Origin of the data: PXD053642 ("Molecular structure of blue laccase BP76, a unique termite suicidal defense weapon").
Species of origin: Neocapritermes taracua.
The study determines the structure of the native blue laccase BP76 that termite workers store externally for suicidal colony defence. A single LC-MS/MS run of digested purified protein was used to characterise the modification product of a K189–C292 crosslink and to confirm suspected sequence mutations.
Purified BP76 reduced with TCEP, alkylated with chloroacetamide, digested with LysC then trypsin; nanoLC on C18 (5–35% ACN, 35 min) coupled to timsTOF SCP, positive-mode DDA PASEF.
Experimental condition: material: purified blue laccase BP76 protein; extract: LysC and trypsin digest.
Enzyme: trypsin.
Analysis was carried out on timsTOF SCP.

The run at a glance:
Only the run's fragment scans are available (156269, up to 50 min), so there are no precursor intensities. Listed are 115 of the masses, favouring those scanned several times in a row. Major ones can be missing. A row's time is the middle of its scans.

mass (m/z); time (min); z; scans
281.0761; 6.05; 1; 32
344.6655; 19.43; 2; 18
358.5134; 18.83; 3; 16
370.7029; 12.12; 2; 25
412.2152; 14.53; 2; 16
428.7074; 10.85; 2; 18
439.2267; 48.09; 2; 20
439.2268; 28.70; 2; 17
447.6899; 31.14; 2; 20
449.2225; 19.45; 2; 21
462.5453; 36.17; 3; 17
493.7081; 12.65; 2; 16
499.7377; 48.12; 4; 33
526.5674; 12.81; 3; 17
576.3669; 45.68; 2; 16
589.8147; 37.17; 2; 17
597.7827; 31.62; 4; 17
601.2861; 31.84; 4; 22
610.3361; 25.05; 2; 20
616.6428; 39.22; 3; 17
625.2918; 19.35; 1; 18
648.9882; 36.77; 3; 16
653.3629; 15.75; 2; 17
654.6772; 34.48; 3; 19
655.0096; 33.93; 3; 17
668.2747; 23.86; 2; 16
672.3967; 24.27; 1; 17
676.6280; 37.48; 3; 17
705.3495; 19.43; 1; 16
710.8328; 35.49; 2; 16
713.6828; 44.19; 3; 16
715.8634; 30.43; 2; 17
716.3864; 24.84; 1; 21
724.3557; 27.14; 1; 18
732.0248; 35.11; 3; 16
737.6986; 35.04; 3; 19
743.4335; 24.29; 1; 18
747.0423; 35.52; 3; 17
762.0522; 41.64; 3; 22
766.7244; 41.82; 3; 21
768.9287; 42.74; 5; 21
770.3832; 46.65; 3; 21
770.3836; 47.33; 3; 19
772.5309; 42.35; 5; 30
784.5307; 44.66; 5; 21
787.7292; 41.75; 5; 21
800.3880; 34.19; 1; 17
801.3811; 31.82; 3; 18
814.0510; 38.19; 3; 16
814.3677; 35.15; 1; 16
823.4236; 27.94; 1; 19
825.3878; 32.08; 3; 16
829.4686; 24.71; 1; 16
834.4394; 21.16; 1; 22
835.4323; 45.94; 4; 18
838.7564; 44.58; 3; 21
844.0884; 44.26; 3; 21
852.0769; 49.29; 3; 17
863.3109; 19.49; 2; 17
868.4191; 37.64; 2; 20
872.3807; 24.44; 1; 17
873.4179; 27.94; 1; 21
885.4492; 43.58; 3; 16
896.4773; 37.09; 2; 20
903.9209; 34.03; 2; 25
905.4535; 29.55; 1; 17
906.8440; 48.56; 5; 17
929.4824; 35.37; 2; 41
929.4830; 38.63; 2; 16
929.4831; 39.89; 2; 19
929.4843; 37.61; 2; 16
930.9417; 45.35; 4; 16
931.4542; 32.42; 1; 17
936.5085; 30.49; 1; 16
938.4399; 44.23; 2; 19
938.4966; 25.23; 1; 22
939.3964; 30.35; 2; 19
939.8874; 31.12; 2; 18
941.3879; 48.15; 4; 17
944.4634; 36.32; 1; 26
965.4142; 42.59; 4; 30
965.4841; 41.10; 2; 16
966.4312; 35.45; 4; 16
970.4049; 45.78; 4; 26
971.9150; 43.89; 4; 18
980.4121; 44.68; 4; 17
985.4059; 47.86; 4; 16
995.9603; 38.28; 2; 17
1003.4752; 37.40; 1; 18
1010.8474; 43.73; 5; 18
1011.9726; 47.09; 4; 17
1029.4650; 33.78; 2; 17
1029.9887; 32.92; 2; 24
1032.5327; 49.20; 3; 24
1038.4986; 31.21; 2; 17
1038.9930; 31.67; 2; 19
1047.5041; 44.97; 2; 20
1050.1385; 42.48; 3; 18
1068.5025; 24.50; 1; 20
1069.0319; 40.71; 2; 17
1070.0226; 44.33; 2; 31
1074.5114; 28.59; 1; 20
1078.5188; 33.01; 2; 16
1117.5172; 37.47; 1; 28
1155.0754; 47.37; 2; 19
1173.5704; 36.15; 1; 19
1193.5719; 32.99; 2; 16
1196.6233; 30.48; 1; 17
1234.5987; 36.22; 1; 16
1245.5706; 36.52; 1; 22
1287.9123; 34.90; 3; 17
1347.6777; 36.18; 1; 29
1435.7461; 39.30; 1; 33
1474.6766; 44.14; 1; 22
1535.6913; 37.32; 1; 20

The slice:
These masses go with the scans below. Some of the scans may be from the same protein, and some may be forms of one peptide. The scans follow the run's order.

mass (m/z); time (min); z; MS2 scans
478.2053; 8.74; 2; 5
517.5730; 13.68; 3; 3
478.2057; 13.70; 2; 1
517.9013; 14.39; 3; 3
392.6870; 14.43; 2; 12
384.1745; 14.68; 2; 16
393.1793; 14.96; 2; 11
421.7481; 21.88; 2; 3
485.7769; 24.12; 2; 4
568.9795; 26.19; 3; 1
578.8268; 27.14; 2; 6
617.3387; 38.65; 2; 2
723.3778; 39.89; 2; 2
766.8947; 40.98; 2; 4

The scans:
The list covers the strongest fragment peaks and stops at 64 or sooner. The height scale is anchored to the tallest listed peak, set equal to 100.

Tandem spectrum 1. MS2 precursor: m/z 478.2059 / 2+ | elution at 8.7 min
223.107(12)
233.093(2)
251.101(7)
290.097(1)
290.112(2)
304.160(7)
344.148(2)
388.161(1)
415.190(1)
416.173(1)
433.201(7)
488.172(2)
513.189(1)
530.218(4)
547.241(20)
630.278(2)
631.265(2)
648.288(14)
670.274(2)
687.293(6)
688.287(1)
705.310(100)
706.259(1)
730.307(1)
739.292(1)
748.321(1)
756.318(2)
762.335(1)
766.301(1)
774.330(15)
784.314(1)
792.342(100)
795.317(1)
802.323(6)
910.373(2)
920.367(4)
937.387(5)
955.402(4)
Possible sequences:
1) YSGTNEER, secure, 99%
From: Laccase BP76 (A0A0S3AND7, Neocapritermes taracua)
Assignments:
304.160,y2 +ER
433.201,y3 +E
547.241,y4 +N
648.288,y5 +T
705.310,y6 +G
792.342,y7 +S
251.101,b2 +YS
415.190,y3-H2O
416.173,y3-NH3
530.218,y4-NH3
630.278,y5-H2O
631.265,y5-NH3
687.293,y6-H2O
688.287,y6-NH3
774.330,y7-H2O
388.161,y7-NH3²⁺
233.093,b2-H2O
290.112,b3-H2O
223.107,a2
955.402,p

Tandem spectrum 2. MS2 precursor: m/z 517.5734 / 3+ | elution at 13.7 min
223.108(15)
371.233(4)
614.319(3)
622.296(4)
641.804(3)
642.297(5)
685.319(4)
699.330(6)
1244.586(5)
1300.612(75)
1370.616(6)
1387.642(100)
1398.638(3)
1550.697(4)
Possible sequences:
1) YSGTNEERNEVPR, probable, 90%
From: Laccase BP76 (A0A0S3AND7, Neocapritermes taracua)
Assignments:
371.233,y3 +VPR
614.319,y5 +NE
622.296,y10²⁺
1300.612,y11 +G
1387.642,y12 +S
641.804,y11-H2O²⁺
642.297,y11-NH3²⁺
1370.616,y12-NH3
685.319,y12-H2O²⁺
223.108,a2
1550.697,p

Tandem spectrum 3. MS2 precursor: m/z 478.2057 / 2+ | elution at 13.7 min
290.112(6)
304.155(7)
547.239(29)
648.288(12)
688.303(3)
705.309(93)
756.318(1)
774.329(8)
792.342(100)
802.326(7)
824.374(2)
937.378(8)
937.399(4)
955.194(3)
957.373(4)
Same precursor as scan 1, but 5 min later. Recurring here: scan 1's y4, y5, y6 and y7.
Possible sequences:
1) YSGTNEER, secure, 99%
From: Laccase BP76 (A0A0S3AND7, Neocapritermes taracua)
Assignments:
547.239,y4
648.288,y5 +T
705.309,y6 +G
792.342,y7 +S
688.303,y6-NH3
774.329,y7-H2O
290.112,b3-H2O

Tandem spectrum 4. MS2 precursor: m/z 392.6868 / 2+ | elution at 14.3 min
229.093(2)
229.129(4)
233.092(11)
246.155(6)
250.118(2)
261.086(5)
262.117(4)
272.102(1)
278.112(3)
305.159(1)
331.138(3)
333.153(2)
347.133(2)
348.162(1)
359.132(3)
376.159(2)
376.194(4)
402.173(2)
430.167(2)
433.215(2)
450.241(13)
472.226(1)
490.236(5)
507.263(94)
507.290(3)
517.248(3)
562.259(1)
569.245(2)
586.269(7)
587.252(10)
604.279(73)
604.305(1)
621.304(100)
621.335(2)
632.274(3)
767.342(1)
Possible sequences:
1) YNGGFAR, secure, 98%
From: Laccase BP76 (A0A0S3AND7, Neocapritermes taracua)
Assignments:
246.155,y2 +AR
450.241,y4 +GF
507.263,y5 +G
621.304,y6 +N
278.112,b2 +YN
229.129,y2-NH3
376.194,y3-NH3
433.215,y4-NH3
490.236,y5-NH3
604.279,y6-NH3
261.086,b2-NH3
250.118,a2
262.117,internal-GGF
333.153,internal-GGFA
376.159,internal-NGGF

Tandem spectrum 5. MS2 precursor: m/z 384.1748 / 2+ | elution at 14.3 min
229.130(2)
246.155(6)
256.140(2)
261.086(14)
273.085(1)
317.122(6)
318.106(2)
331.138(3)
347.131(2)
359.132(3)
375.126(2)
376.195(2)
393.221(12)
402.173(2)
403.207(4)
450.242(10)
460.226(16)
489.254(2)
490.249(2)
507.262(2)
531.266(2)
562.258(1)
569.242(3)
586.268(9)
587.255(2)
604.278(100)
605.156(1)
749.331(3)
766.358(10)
Compared with scan 4, the neutral mass is about 17.02 Da lighter. Recurring here: that scan's y2, y4 and y5. Moved by the same mass: that scan's b2 to 261.086, y6 to 604.278.
Possible sequences:
1) YN(-nh3)GGFAR, favoured, 75%
From: Laccase BP76 (A0A0S3AND7, Neocapritermes taracua), if the peptide is right
Assignments:
246.155,y2 +AR
393.221,y3 +F
450.242,y4 +G
507.262,y5 +G
604.278,y6 +N(-nh3)
261.086,b2 +YN(-nh3)
318.106,b3 +G
375.126,b4 +G
229.130,y2-NH3
376.195,y3-NH3
587.255,y6-NH3
347.131,a4
359.132,internal-N(-nh3)GGF

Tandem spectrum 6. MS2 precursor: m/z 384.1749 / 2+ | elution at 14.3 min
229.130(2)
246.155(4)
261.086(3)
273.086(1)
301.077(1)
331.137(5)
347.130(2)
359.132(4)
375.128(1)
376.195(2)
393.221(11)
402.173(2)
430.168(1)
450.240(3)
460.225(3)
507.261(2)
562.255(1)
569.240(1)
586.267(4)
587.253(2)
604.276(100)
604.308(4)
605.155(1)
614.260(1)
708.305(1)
Against scan 4, the neutral mass is about 17.02 Da lighter. Recurring here: scan 4's y2, y4 and y5. Moved by the same mass: scan 4's b2 to 261.086, y6 to 604.276.
Possible sequences:
1) YN(-nh3)GGFAR, favoured, 75%
From: Laccase BP76 (A0A0S3AND7, Neocapritermes taracua), if the peptide is right
Assignments:
246.155,y2 +AR
393.221,y3 +F
450.240,y4 +G
507.261,y5 +G
604.276,y6 +N(-nh3)
261.086,b2 +YN(-nh3)
375.128,b4 +GG
229.130,y2-NH3
376.195,y3-NH3
587.253,y6-NH3
301.077,b3-NH3
347.130,a4
359.132,internal-N(-nh3)GGF

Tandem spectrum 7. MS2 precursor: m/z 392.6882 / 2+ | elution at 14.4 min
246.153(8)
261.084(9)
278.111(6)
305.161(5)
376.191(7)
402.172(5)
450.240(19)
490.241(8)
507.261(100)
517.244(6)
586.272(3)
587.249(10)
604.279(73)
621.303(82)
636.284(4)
Same precursor as scan 4 and at about the same time. Shared peaks include scan 4's b2, y2, y4, y5 and y6.
Possible sequences:
1) YNGGFAR, secure, 99%
From: Laccase BP76 (A0A0S3AND7, Neocapritermes taracua)
Assignments:
246.153,y2 +AR
450.240,y4 +GF
507.261,y5 +G
621.303,y6 +N
278.111,b2 +YN
376.191,y3-NH3
604.279,y6-NH3
261.084,b2-NH3

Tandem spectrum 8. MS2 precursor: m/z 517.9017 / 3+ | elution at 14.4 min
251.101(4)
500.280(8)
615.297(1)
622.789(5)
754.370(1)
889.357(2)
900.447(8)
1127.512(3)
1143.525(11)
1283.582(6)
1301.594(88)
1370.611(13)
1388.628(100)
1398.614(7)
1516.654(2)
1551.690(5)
Compared with scan 2, the neutral mass is about 0.98 Da heavier. Shifted by that mass, divided by the ion's charge: scan 2's y5 to 615.297, y10²⁺ to 622.789, y11 to 1301.594, y12 to 1388.628.
Possible sequences:
1) YSGTNEERN(deam)EVPR, secure, 98%
From: Laccase BP76 (A0A0S3AND7, Neocapritermes taracua)
Assignments:
500.280,y4
615.297,y5 +N(deam)
900.447,y7 +ER
1143.525,y9 +NE
622.789,y10²⁺ +T
1301.594,y11 +G
1388.628,y12 +S
251.101,b2 +YS
754.370,y6-NH3
1283.582,y11-H2O
1370.611,y12-H2O
1551.690,p

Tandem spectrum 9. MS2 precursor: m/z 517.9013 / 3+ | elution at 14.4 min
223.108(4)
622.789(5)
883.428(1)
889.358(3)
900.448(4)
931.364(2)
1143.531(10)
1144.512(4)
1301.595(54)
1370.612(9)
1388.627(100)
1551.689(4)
The same precursor as scan 8 and at about the same time. Shared peaks include that scan's y7, y9, y10²⁺, y11 and y12.
Possible sequences:
1) YSGTNEERN(deam)EVPR, favoured, 80%
From: Laccase BP76 (A0A0S3AND7, Neocapritermes taracua), if the peptide is right
Assignments:
900.448,y7
1143.531,y9 +NE
622.789,y10²⁺ +T
1301.595,y11 +G
1388.627,y12 +S
883.428,y7-NH3
1370.612,y12-H2O
223.108,a2
1551.689,p

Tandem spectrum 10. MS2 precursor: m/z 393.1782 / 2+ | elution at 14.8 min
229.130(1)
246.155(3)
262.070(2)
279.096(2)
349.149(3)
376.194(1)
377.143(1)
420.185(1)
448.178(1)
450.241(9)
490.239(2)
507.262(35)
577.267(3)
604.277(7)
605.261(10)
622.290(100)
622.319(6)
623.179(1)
Against scan 7, this peptide measures about 0.98 Da heavier. Shared peaks include scan 7's y2, y4 and y5. Shifted by that mass: scan 7's b2 to 279.096, y6 to 622.290.
Possible sequences:
1) YN(deam)GGFAR, secure, 99%
From: Laccase BP76 (A0A0S3AND7, Neocapritermes taracua)
Assignments:
246.155,y2 +AR
450.241,y4 +GF
507.262,y5 +G
622.290,y6 +N(deam)
279.096,b2 +YN(deam)
229.130,y2-NH3
376.194,y3-NH3
490.239,y5-NH3
605.261,y6-NH3
262.070,b2-NH3
377.143,internal-N(deam)GGF

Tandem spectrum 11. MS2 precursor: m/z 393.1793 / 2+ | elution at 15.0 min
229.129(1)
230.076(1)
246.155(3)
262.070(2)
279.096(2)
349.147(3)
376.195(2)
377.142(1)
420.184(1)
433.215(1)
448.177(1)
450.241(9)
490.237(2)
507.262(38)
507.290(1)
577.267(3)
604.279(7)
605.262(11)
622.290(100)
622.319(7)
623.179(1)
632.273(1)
The same precursor as scan 10 and at about the same time. The peaks in common include that scan's b2, y2, y4, y5 and y6.
Possible sequences:
1) YN(deam)GGFAR, secure, 99%
From: Laccase BP76 (A0A0S3AND7, Neocapritermes taracua)
Assignments:
246.155,y2 +AR
450.241,y4 +GF
507.262,y5 +G
622.290,y6 +N(deam)
279.096,b2 +YN(deam)
229.129,y2-NH3
376.195,y3-NH3
433.215,y4-NH3
490.237,y5-NH3
605.262,y6-NH3
262.070,b2-NH3
230.076,internal-N(deam)GG
377.142,internal-N(deam)GGF

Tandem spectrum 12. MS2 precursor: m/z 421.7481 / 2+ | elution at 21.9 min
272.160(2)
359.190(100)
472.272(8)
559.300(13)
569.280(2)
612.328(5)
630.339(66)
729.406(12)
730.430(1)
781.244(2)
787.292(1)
Possible sequences:
1) LVASIPDK, secure, 99%
From: Laccase BP76 (A0A0S3AND7, Neocapritermes taracua)
Assignments:
359.190,y3 +PDK
472.272,y4 +I
559.300,y5 +S
630.339,y6 +A
729.406,y7 +V
612.328,y6-H2O
272.160,internal-ASI

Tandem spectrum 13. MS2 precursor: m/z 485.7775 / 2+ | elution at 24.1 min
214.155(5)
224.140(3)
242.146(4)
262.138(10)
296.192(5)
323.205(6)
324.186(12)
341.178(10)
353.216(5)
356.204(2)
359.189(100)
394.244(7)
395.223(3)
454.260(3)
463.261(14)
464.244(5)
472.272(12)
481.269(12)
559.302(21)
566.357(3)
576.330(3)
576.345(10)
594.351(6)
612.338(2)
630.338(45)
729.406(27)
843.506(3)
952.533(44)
Relative to scan 12, this peptide measures about 128.06 Da heavier. Recurring here: scan 12's y3, y4, y5, y6 and y7.
Possible sequences:
1) QLVASIPDK, secure, 99%
From: Laccase BP76 (A0A0S3AND7, Neocapritermes taracua)
Assignments:
262.138,y2 +DK
359.189,y3 +P
472.272,y4 +I
559.302,y5 +S
630.338,y6 +A
729.406,y7 +V
242.146,b2 +QL
341.178,y3-H2O
454.260,y4-H2O
356.204,y7-H2O²⁺
224.140,b2-H2O
323.205,b3-H2O
324.186,b3-NH3
394.244,b4-H2O
395.223,b4-NH3
481.269,b5-H2O
594.351,b6-H2O
214.155,a2

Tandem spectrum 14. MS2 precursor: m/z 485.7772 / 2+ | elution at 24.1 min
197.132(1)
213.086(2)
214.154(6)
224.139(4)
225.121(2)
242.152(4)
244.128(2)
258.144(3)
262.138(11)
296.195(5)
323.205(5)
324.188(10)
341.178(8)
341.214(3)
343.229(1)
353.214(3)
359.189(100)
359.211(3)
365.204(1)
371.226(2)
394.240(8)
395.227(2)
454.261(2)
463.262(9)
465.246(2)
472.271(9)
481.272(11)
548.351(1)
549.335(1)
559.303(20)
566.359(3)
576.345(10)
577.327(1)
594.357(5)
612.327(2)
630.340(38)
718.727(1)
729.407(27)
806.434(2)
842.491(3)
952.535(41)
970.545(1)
The same precursor as scan 13 and at about the same time. Shared peaks include that scan's y2, y3, y4, y5, y6 and y7.
Possible sequences:
1) QLVASIPDK, secure, 99%
From: Laccase BP76 (A0A0S3AND7, Neocapritermes taracua)
Assignments:
262.138,y2 +DK
359.189,y3 +P
472.271,y4 +I
559.303,y5 +S
630.340,y6 +A
729.407,y7 +V
365.204,y7²⁺
842.491,y8 +L
341.214,b3 +QLV
244.128,y2-H2O
341.178,y3-H2O
454.261,y4-H2O
612.327,y6-H2O
224.139,b2-H2O
225.121,b2-NH3
323.205,b3-H2O
324.188,b3-NH3
394.240,b4-H2O
395.227,b4-NH3
481.272,b5-H2O
594.357,b6-H2O
806.434,b8-H2O
214.154,a2
970.545,p
213.086,internal-PD
258.144,internal-VAS
371.226,internal-LVAS

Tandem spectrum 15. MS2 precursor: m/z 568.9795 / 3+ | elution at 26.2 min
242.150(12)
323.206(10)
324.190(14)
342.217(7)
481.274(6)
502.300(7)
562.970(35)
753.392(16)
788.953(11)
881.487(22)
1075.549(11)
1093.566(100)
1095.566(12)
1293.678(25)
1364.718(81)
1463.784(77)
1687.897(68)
Against scan 13, the neutral mass is about 734.38 Da heavier. The peaks in common include scan 13's b2. Moved by the same mass: scan 13's y3 to 1093.566 (y9 here), y5 to 1293.678 (y11 here), y6 to 1364.718 (y12 here), y7 to 1463.784 (y13 here).
Possible sequences:
1) QLVASIPDKHNVLDR, secure, 99%
From: Laccase BP76 (A0A0S3AND7, Neocapritermes taracua)
Assignments:
502.300,y4
753.392,y6 +HN
881.487,y7 +K
1093.566,y9 +PD
1293.678,y11 +SI
1364.718,y12 +A
1463.784,y13 +V
242.150,b2 +QL
1075.549,y9-H2O
323.206,b3-H2O
324.190,b3-NH3
481.274,b5-H2O
562.970,p-H2O³⁺

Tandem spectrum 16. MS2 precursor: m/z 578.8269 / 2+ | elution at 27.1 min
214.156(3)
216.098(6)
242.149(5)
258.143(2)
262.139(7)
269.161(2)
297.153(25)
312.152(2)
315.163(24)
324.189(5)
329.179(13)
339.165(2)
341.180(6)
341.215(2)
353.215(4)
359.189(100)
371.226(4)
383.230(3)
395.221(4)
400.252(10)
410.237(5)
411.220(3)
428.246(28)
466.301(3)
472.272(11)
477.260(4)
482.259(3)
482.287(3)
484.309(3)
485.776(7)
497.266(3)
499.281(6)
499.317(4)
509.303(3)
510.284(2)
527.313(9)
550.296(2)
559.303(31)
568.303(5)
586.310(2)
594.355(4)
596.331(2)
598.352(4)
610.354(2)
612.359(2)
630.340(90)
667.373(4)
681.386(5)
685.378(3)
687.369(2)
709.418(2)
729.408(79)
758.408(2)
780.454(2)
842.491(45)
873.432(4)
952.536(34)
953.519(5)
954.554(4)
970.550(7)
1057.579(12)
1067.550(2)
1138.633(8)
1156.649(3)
Against scan 13, this peptide measures about 186.10 Da heavier. Recurring here: that scan's y2, y3, y4, y5, y6 and y7. Shifted by that mass: scan 13's b2 to 428.246 (b4 here).
Possible sequences:
1) VSQLVASIPDK, secure, 99%
From: Laccase BP76 (A0A0S3AND7, Neocapritermes taracua)
Assignments:
262.139,y2 +DK
359.189,y3 +P
472.272,y4 +I
559.303,y5 +S
630.340,y6 +A
729.408,y7 +V
842.491,y8 +L
970.550,y9 +Q
485.776,y9²⁺
1057.579,y10 +S
315.163,b3 +VSQ
428.246,b4 +L
527.313,b5 +V
598.352,b6 +A
685.378,b7 +S
341.180,y3-H2O
952.536,y9-H2O
953.519,y9-NH3
477.260,y9-NH3²⁺
297.153,b3-H2O
410.237,b4-H2O
411.220,b4-NH3
509.303,b5-H2O
510.284,b5-NH3
667.373,b7-H2O
780.454,b8-H2O
400.252,a4
499.317,a5
1156.649,p
216.098,internal-SQ
242.149,internal-QL
258.143,internal-VAS
329.179,internal-SQL
341.215,internal-QLV
371.226,internal-LVAS

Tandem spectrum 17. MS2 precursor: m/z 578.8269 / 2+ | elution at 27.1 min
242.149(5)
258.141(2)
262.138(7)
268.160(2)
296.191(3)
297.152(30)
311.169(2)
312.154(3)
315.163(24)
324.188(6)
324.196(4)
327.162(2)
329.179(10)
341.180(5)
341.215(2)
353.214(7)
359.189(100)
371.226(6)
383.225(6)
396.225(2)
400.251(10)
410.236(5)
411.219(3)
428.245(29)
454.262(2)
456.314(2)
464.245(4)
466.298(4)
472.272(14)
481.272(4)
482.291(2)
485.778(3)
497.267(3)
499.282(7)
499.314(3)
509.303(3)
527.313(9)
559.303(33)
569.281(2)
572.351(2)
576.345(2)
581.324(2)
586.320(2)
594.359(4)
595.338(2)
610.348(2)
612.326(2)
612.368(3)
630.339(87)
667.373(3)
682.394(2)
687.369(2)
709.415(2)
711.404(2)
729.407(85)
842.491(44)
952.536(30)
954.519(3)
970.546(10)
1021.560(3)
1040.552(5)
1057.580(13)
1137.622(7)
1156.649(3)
The same precursor as scan 16 and at about the same time. The peaks in common include scan 16's y4, y5, y6, y7, y8, y9, y9²⁺ and y10.
Possible sequences:
1) VSQLVASIPDK, secure, 99%
From: Laccase BP76 (A0A0S3AND7, Neocapritermes taracua)
Assignments:
262.138,y2 +DK
359.189,y3 +P
472.272,y4 +I
559.303,y5 +S
630.339,y6 +A
729.407,y7 +V
842.491,y8 +L
970.546,y9 +Q
485.778,y9²⁺
1057.580,y10 +S
315.163,b3 +VSQ
428.245,b4 +L
527.313,b5 +V
341.180,y3-H2O
454.262,y4-H2O
612.326,y6-H2O
952.536,y9-H2O
1040.552,y10-NH3
297.152,b3-H2O
410.236,b4-H2O
411.219,b4-NH3
509.303,b5-H2O
581.324,b6-NH3
667.373,b7-H2O
400.251,a4
1156.649,p
242.149,internal-QL
258.141,internal-VAS
311.169,internal-SQL-H2O
329.179,internal-SQL
341.215,internal-QLV
371.226,internal-LVAS

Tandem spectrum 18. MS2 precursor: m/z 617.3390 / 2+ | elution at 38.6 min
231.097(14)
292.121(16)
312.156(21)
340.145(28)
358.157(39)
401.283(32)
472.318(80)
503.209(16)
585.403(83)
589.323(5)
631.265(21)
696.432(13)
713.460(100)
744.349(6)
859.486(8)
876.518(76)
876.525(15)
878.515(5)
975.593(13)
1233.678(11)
Possible sequences:
1) EEVYQLALLR, secure, 99%
From: Laccase BP76 (A0A0S3AND7, Neocapritermes taracua)
Assignments:
401.283,y3 +LLR
472.318,y4 +A
585.403,y5 +L
713.460,y6 +Q
876.525,y7 +Y
975.593,y8 +V
358.157,b3 +EEV
696.432,y6-NH3
859.486,y7-NH3
340.145,b3-H2O
503.209,b4-H2O
631.265,b5-H2O
744.349,b6-H2O
231.097,a2
1233.678,p

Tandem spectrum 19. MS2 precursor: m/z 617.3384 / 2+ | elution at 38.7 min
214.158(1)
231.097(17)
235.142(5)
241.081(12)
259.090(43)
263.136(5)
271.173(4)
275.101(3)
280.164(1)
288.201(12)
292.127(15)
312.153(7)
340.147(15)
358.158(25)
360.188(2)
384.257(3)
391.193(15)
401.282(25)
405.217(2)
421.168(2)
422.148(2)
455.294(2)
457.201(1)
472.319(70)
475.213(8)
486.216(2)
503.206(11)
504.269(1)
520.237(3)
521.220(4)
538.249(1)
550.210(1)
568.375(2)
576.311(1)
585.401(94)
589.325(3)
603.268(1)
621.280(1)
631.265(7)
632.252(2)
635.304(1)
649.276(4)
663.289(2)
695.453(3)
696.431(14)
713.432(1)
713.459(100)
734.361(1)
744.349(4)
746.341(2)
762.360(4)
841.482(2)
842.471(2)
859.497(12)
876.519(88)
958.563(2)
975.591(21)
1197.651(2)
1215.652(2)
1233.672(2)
The same precursor as scan 18 and at about the same time. Recurring here: scan 18's b3, y3, y4, y5, y6, y7 and y8.
Possible sequences:
1) EEVYQLALLR, secure, 99%
From: Laccase BP76 (A0A0S3AND7, Neocapritermes taracua)
Assignments:
288.201,y2 +LR
401.282,y3 +L
472.319,y4 +A
585.401,y5 +L
713.459,y6 +Q
876.519,y7 +Y
975.591,y8 +V
259.090,b2 +EE
358.158,b3 +V
521.220,b4 +Y
649.276,b5 +Q
762.360,b6 +L
271.173,y2-NH3
384.257,y3-NH3
455.294,y4-NH3
568.375,y5-NH3
696.431,y6-NH3
859.497,y7-NH3
958.563,y8-NH3
241.081,b2-H2O
340.147,b3-H2O
503.206,b4-H2O
631.265,b5-H2O
632.252,b5-NH3
744.349,b6-H2O
231.097,a2
621.280,a5
734.361,a6
1233.672,p
235.142,internal-VY-CO
263.136,internal-VY
292.127,internal-YQ
391.193,internal-VYQ
520.237,internal-EVYQ

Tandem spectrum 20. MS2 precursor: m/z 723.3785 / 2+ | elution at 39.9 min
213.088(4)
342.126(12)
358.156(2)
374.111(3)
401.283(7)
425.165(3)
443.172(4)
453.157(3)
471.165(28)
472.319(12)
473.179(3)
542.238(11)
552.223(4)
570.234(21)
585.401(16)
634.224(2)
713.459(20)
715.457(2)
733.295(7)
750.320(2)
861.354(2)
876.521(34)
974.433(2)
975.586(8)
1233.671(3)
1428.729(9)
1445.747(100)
Relative to scan 18, this peptide measures about 212.08 Da heavier. Recurring here: that scan's y3, y4, y5, y6, y7 and y8. Moved by the same mass: that scan's b3 to 570.234 (b5 here).
Possible sequences:
1) PDEEVYQLALLR, secure, 99%
From: Laccase BP76 (A0A0S3AND7, Neocapritermes taracua)
Assignments:
401.283,y3 +LLR
472.319,y4 +A
585.401,y5 +L
713.459,y6 +Q
876.521,y7 +Y
975.586,y8 +V
1233.671,y10 +EE
342.126,b3 +PDE
471.165,b4 +E
570.234,b5 +V
733.295,b6 +Y
861.354,b7 +Q
974.433,b8 +L
453.157,b4-H2O
552.223,b5-H2O
443.172,a4
542.238,a5
1445.747,p
358.156,internal-EEV
473.179,internal-DEEV

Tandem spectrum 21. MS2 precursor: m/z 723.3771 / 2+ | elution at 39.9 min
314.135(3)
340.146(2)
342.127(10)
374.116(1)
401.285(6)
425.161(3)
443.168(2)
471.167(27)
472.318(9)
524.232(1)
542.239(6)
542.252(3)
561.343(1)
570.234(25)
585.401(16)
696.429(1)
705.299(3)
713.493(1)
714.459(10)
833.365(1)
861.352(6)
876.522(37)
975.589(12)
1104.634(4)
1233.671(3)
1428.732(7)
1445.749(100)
Same precursor as scan 20 and at about the same time. The peaks in common include scan 20's b5, b7, y3, y4, y5, y7, y8 and y10.
Possible sequences:
1) PDEEVYQLALLR, secure, 99%
From: Laccase BP76 (A0A0S3AND7, Neocapritermes taracua)
Assignments:
401.285,y3 +LLR
472.318,y4 +A
585.401,y5 +L
876.522,y7 +YQ
975.589,y8 +V
1104.634,y9 +E
1233.671,y10 +E
342.127,b3 +PDE
471.167,b4 +E
570.234,b5 +V
861.352,b7 +YQ
696.429,y6-NH3
314.135,a3
542.239,a5
833.365,a7
1445.749,p
374.116,internal-DEE

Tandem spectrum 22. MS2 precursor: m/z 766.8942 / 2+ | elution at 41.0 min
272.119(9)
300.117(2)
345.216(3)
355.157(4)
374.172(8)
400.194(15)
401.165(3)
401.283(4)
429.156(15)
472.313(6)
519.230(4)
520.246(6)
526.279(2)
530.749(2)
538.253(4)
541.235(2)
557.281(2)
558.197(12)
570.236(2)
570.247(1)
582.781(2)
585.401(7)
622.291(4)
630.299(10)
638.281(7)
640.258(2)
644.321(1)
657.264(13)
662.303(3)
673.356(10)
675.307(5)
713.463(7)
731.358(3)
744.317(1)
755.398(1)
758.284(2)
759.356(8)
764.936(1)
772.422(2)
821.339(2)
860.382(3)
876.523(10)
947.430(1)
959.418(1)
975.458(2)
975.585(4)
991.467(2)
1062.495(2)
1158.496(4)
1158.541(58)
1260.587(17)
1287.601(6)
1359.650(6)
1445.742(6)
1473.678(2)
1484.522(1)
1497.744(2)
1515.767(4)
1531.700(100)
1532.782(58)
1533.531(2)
Compared with scan 20, this peptide measures about 87.03 Da heavier. Shared peaks include that scan's y3, y4, y5, y6, y7 and y8. Moved by the same mass: that scan's b3 to 429.156 (b4 here), b4 to 558.197 (b5 here), b5 to 657.264 (b6 here).
Possible sequences:
1) SPDEEVYQLALLR, secure, 99%
From: Laccase BP76 (A0A0S3AND7, Neocapritermes taracua)
Assignments:
401.283,y3 +LLR
472.313,y4 +A
585.401,y5 +L
713.463,y6 +Q
876.523,y7 +Y
975.585,y8 +V
1445.742,y12
300.117,b3 +SPD
429.156,b4 +E
558.197,b5 +E
657.264,b6 +V
272.119,a3
401.165,a4
1532.782,p

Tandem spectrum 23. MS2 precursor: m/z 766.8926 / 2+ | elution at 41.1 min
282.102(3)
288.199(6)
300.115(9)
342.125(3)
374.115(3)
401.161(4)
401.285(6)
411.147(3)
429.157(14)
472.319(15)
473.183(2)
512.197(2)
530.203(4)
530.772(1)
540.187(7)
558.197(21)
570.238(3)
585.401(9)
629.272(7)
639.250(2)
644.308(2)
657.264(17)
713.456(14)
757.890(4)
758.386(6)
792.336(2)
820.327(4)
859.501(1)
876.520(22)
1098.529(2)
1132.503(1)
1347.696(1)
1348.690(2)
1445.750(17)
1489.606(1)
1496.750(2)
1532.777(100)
The same precursor as scan 22 and at about the same time. The peaks in common include that scan's b5, b6, y3, y4, y5, y6, y7 and y12.
Possible sequences:
1) SPDEEVYQLALLR, secure, 99%
From: Laccase BP76 (A0A0S3AND7, Neocapritermes taracua)
Assignments:
288.199,y2 +LR
401.285,y3 +L
472.319,y4 +A
585.401,y5 +L
713.456,y6 +Q
876.520,y7 +Y
1348.690,y11
1445.750,y12 +P
300.115,b3 +SPD
429.157,b4 +E
558.197,b5 +E
657.264,b6 +V
820.327,b7 +Y
1132.503,b10 +QLA
859.501,y7-NH3
282.102,b3-H2O
411.147,b4-H2O
540.187,b5-H2O
639.250,b6-H2O
401.161,a4
530.203,a5
629.272,a6
792.336,a7
757.890,p-H2O²⁺
758.386,p-NH3²⁺
1532.777,p
342.125,internal-PDE
374.115,internal-DEE
473.183,internal-DEEV
570.238,internal-PDEEV

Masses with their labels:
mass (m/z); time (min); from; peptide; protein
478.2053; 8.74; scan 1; YSGTNEER; Laccase BP76 (A0A0S3AND7)
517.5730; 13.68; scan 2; YSGTNEERNEVPR; Laccase BP76 (A0A0S3AND7)
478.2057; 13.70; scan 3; YSGTNEER; Laccase BP76 (A0A0S3AND7)
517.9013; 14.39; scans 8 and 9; YSGTNEERN(deam)EVPR; Laccase BP76 (A0A0S3AND7)
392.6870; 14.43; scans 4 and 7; YNGGFAR; Laccase BP76 (A0A0S3AND7)
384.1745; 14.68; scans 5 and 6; YN(-nh3)GGFAR (uncertain); Laccase BP76 (A0A0S3AND7), if the peptide is right
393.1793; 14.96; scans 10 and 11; YN(deam)GGFAR; Laccase BP76 (A0A0S3AND7)
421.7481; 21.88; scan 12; LVASIPDK; Laccase BP76 (A0A0S3AND7)
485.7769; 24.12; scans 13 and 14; QLVASIPDK; Laccase BP76 (A0A0S3AND7)
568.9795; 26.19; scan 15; QLVASIPDKHNVLDR; Laccase BP76 (A0A0S3AND7)
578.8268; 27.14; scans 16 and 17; VSQLVASIPDK; Laccase BP76 (A0A0S3AND7)
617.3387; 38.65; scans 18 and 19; EEVYQLALLR; Laccase BP76 (A0A0S3AND7)
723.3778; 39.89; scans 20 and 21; PDEEVYQLALLR; Laccase BP76 (A0A0S3AND7)
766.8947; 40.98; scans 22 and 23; SPDEEVYQLALLR; Laccase BP76 (A0A0S3AND7)

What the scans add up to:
- Scans 1, 2, 3, 4, 7, 8, 10, 11, 12, 13, 14, 15, 16, 17, 18, 19, 20, 21, 22 and 23: 10 peptides of Laccase BP76 (A0A0S3AND7, Neocapritermes taracua). These scans cover residues 357-389 and 410-426 of its 657 residues. Scans 5, 6 and 9 may belong here too.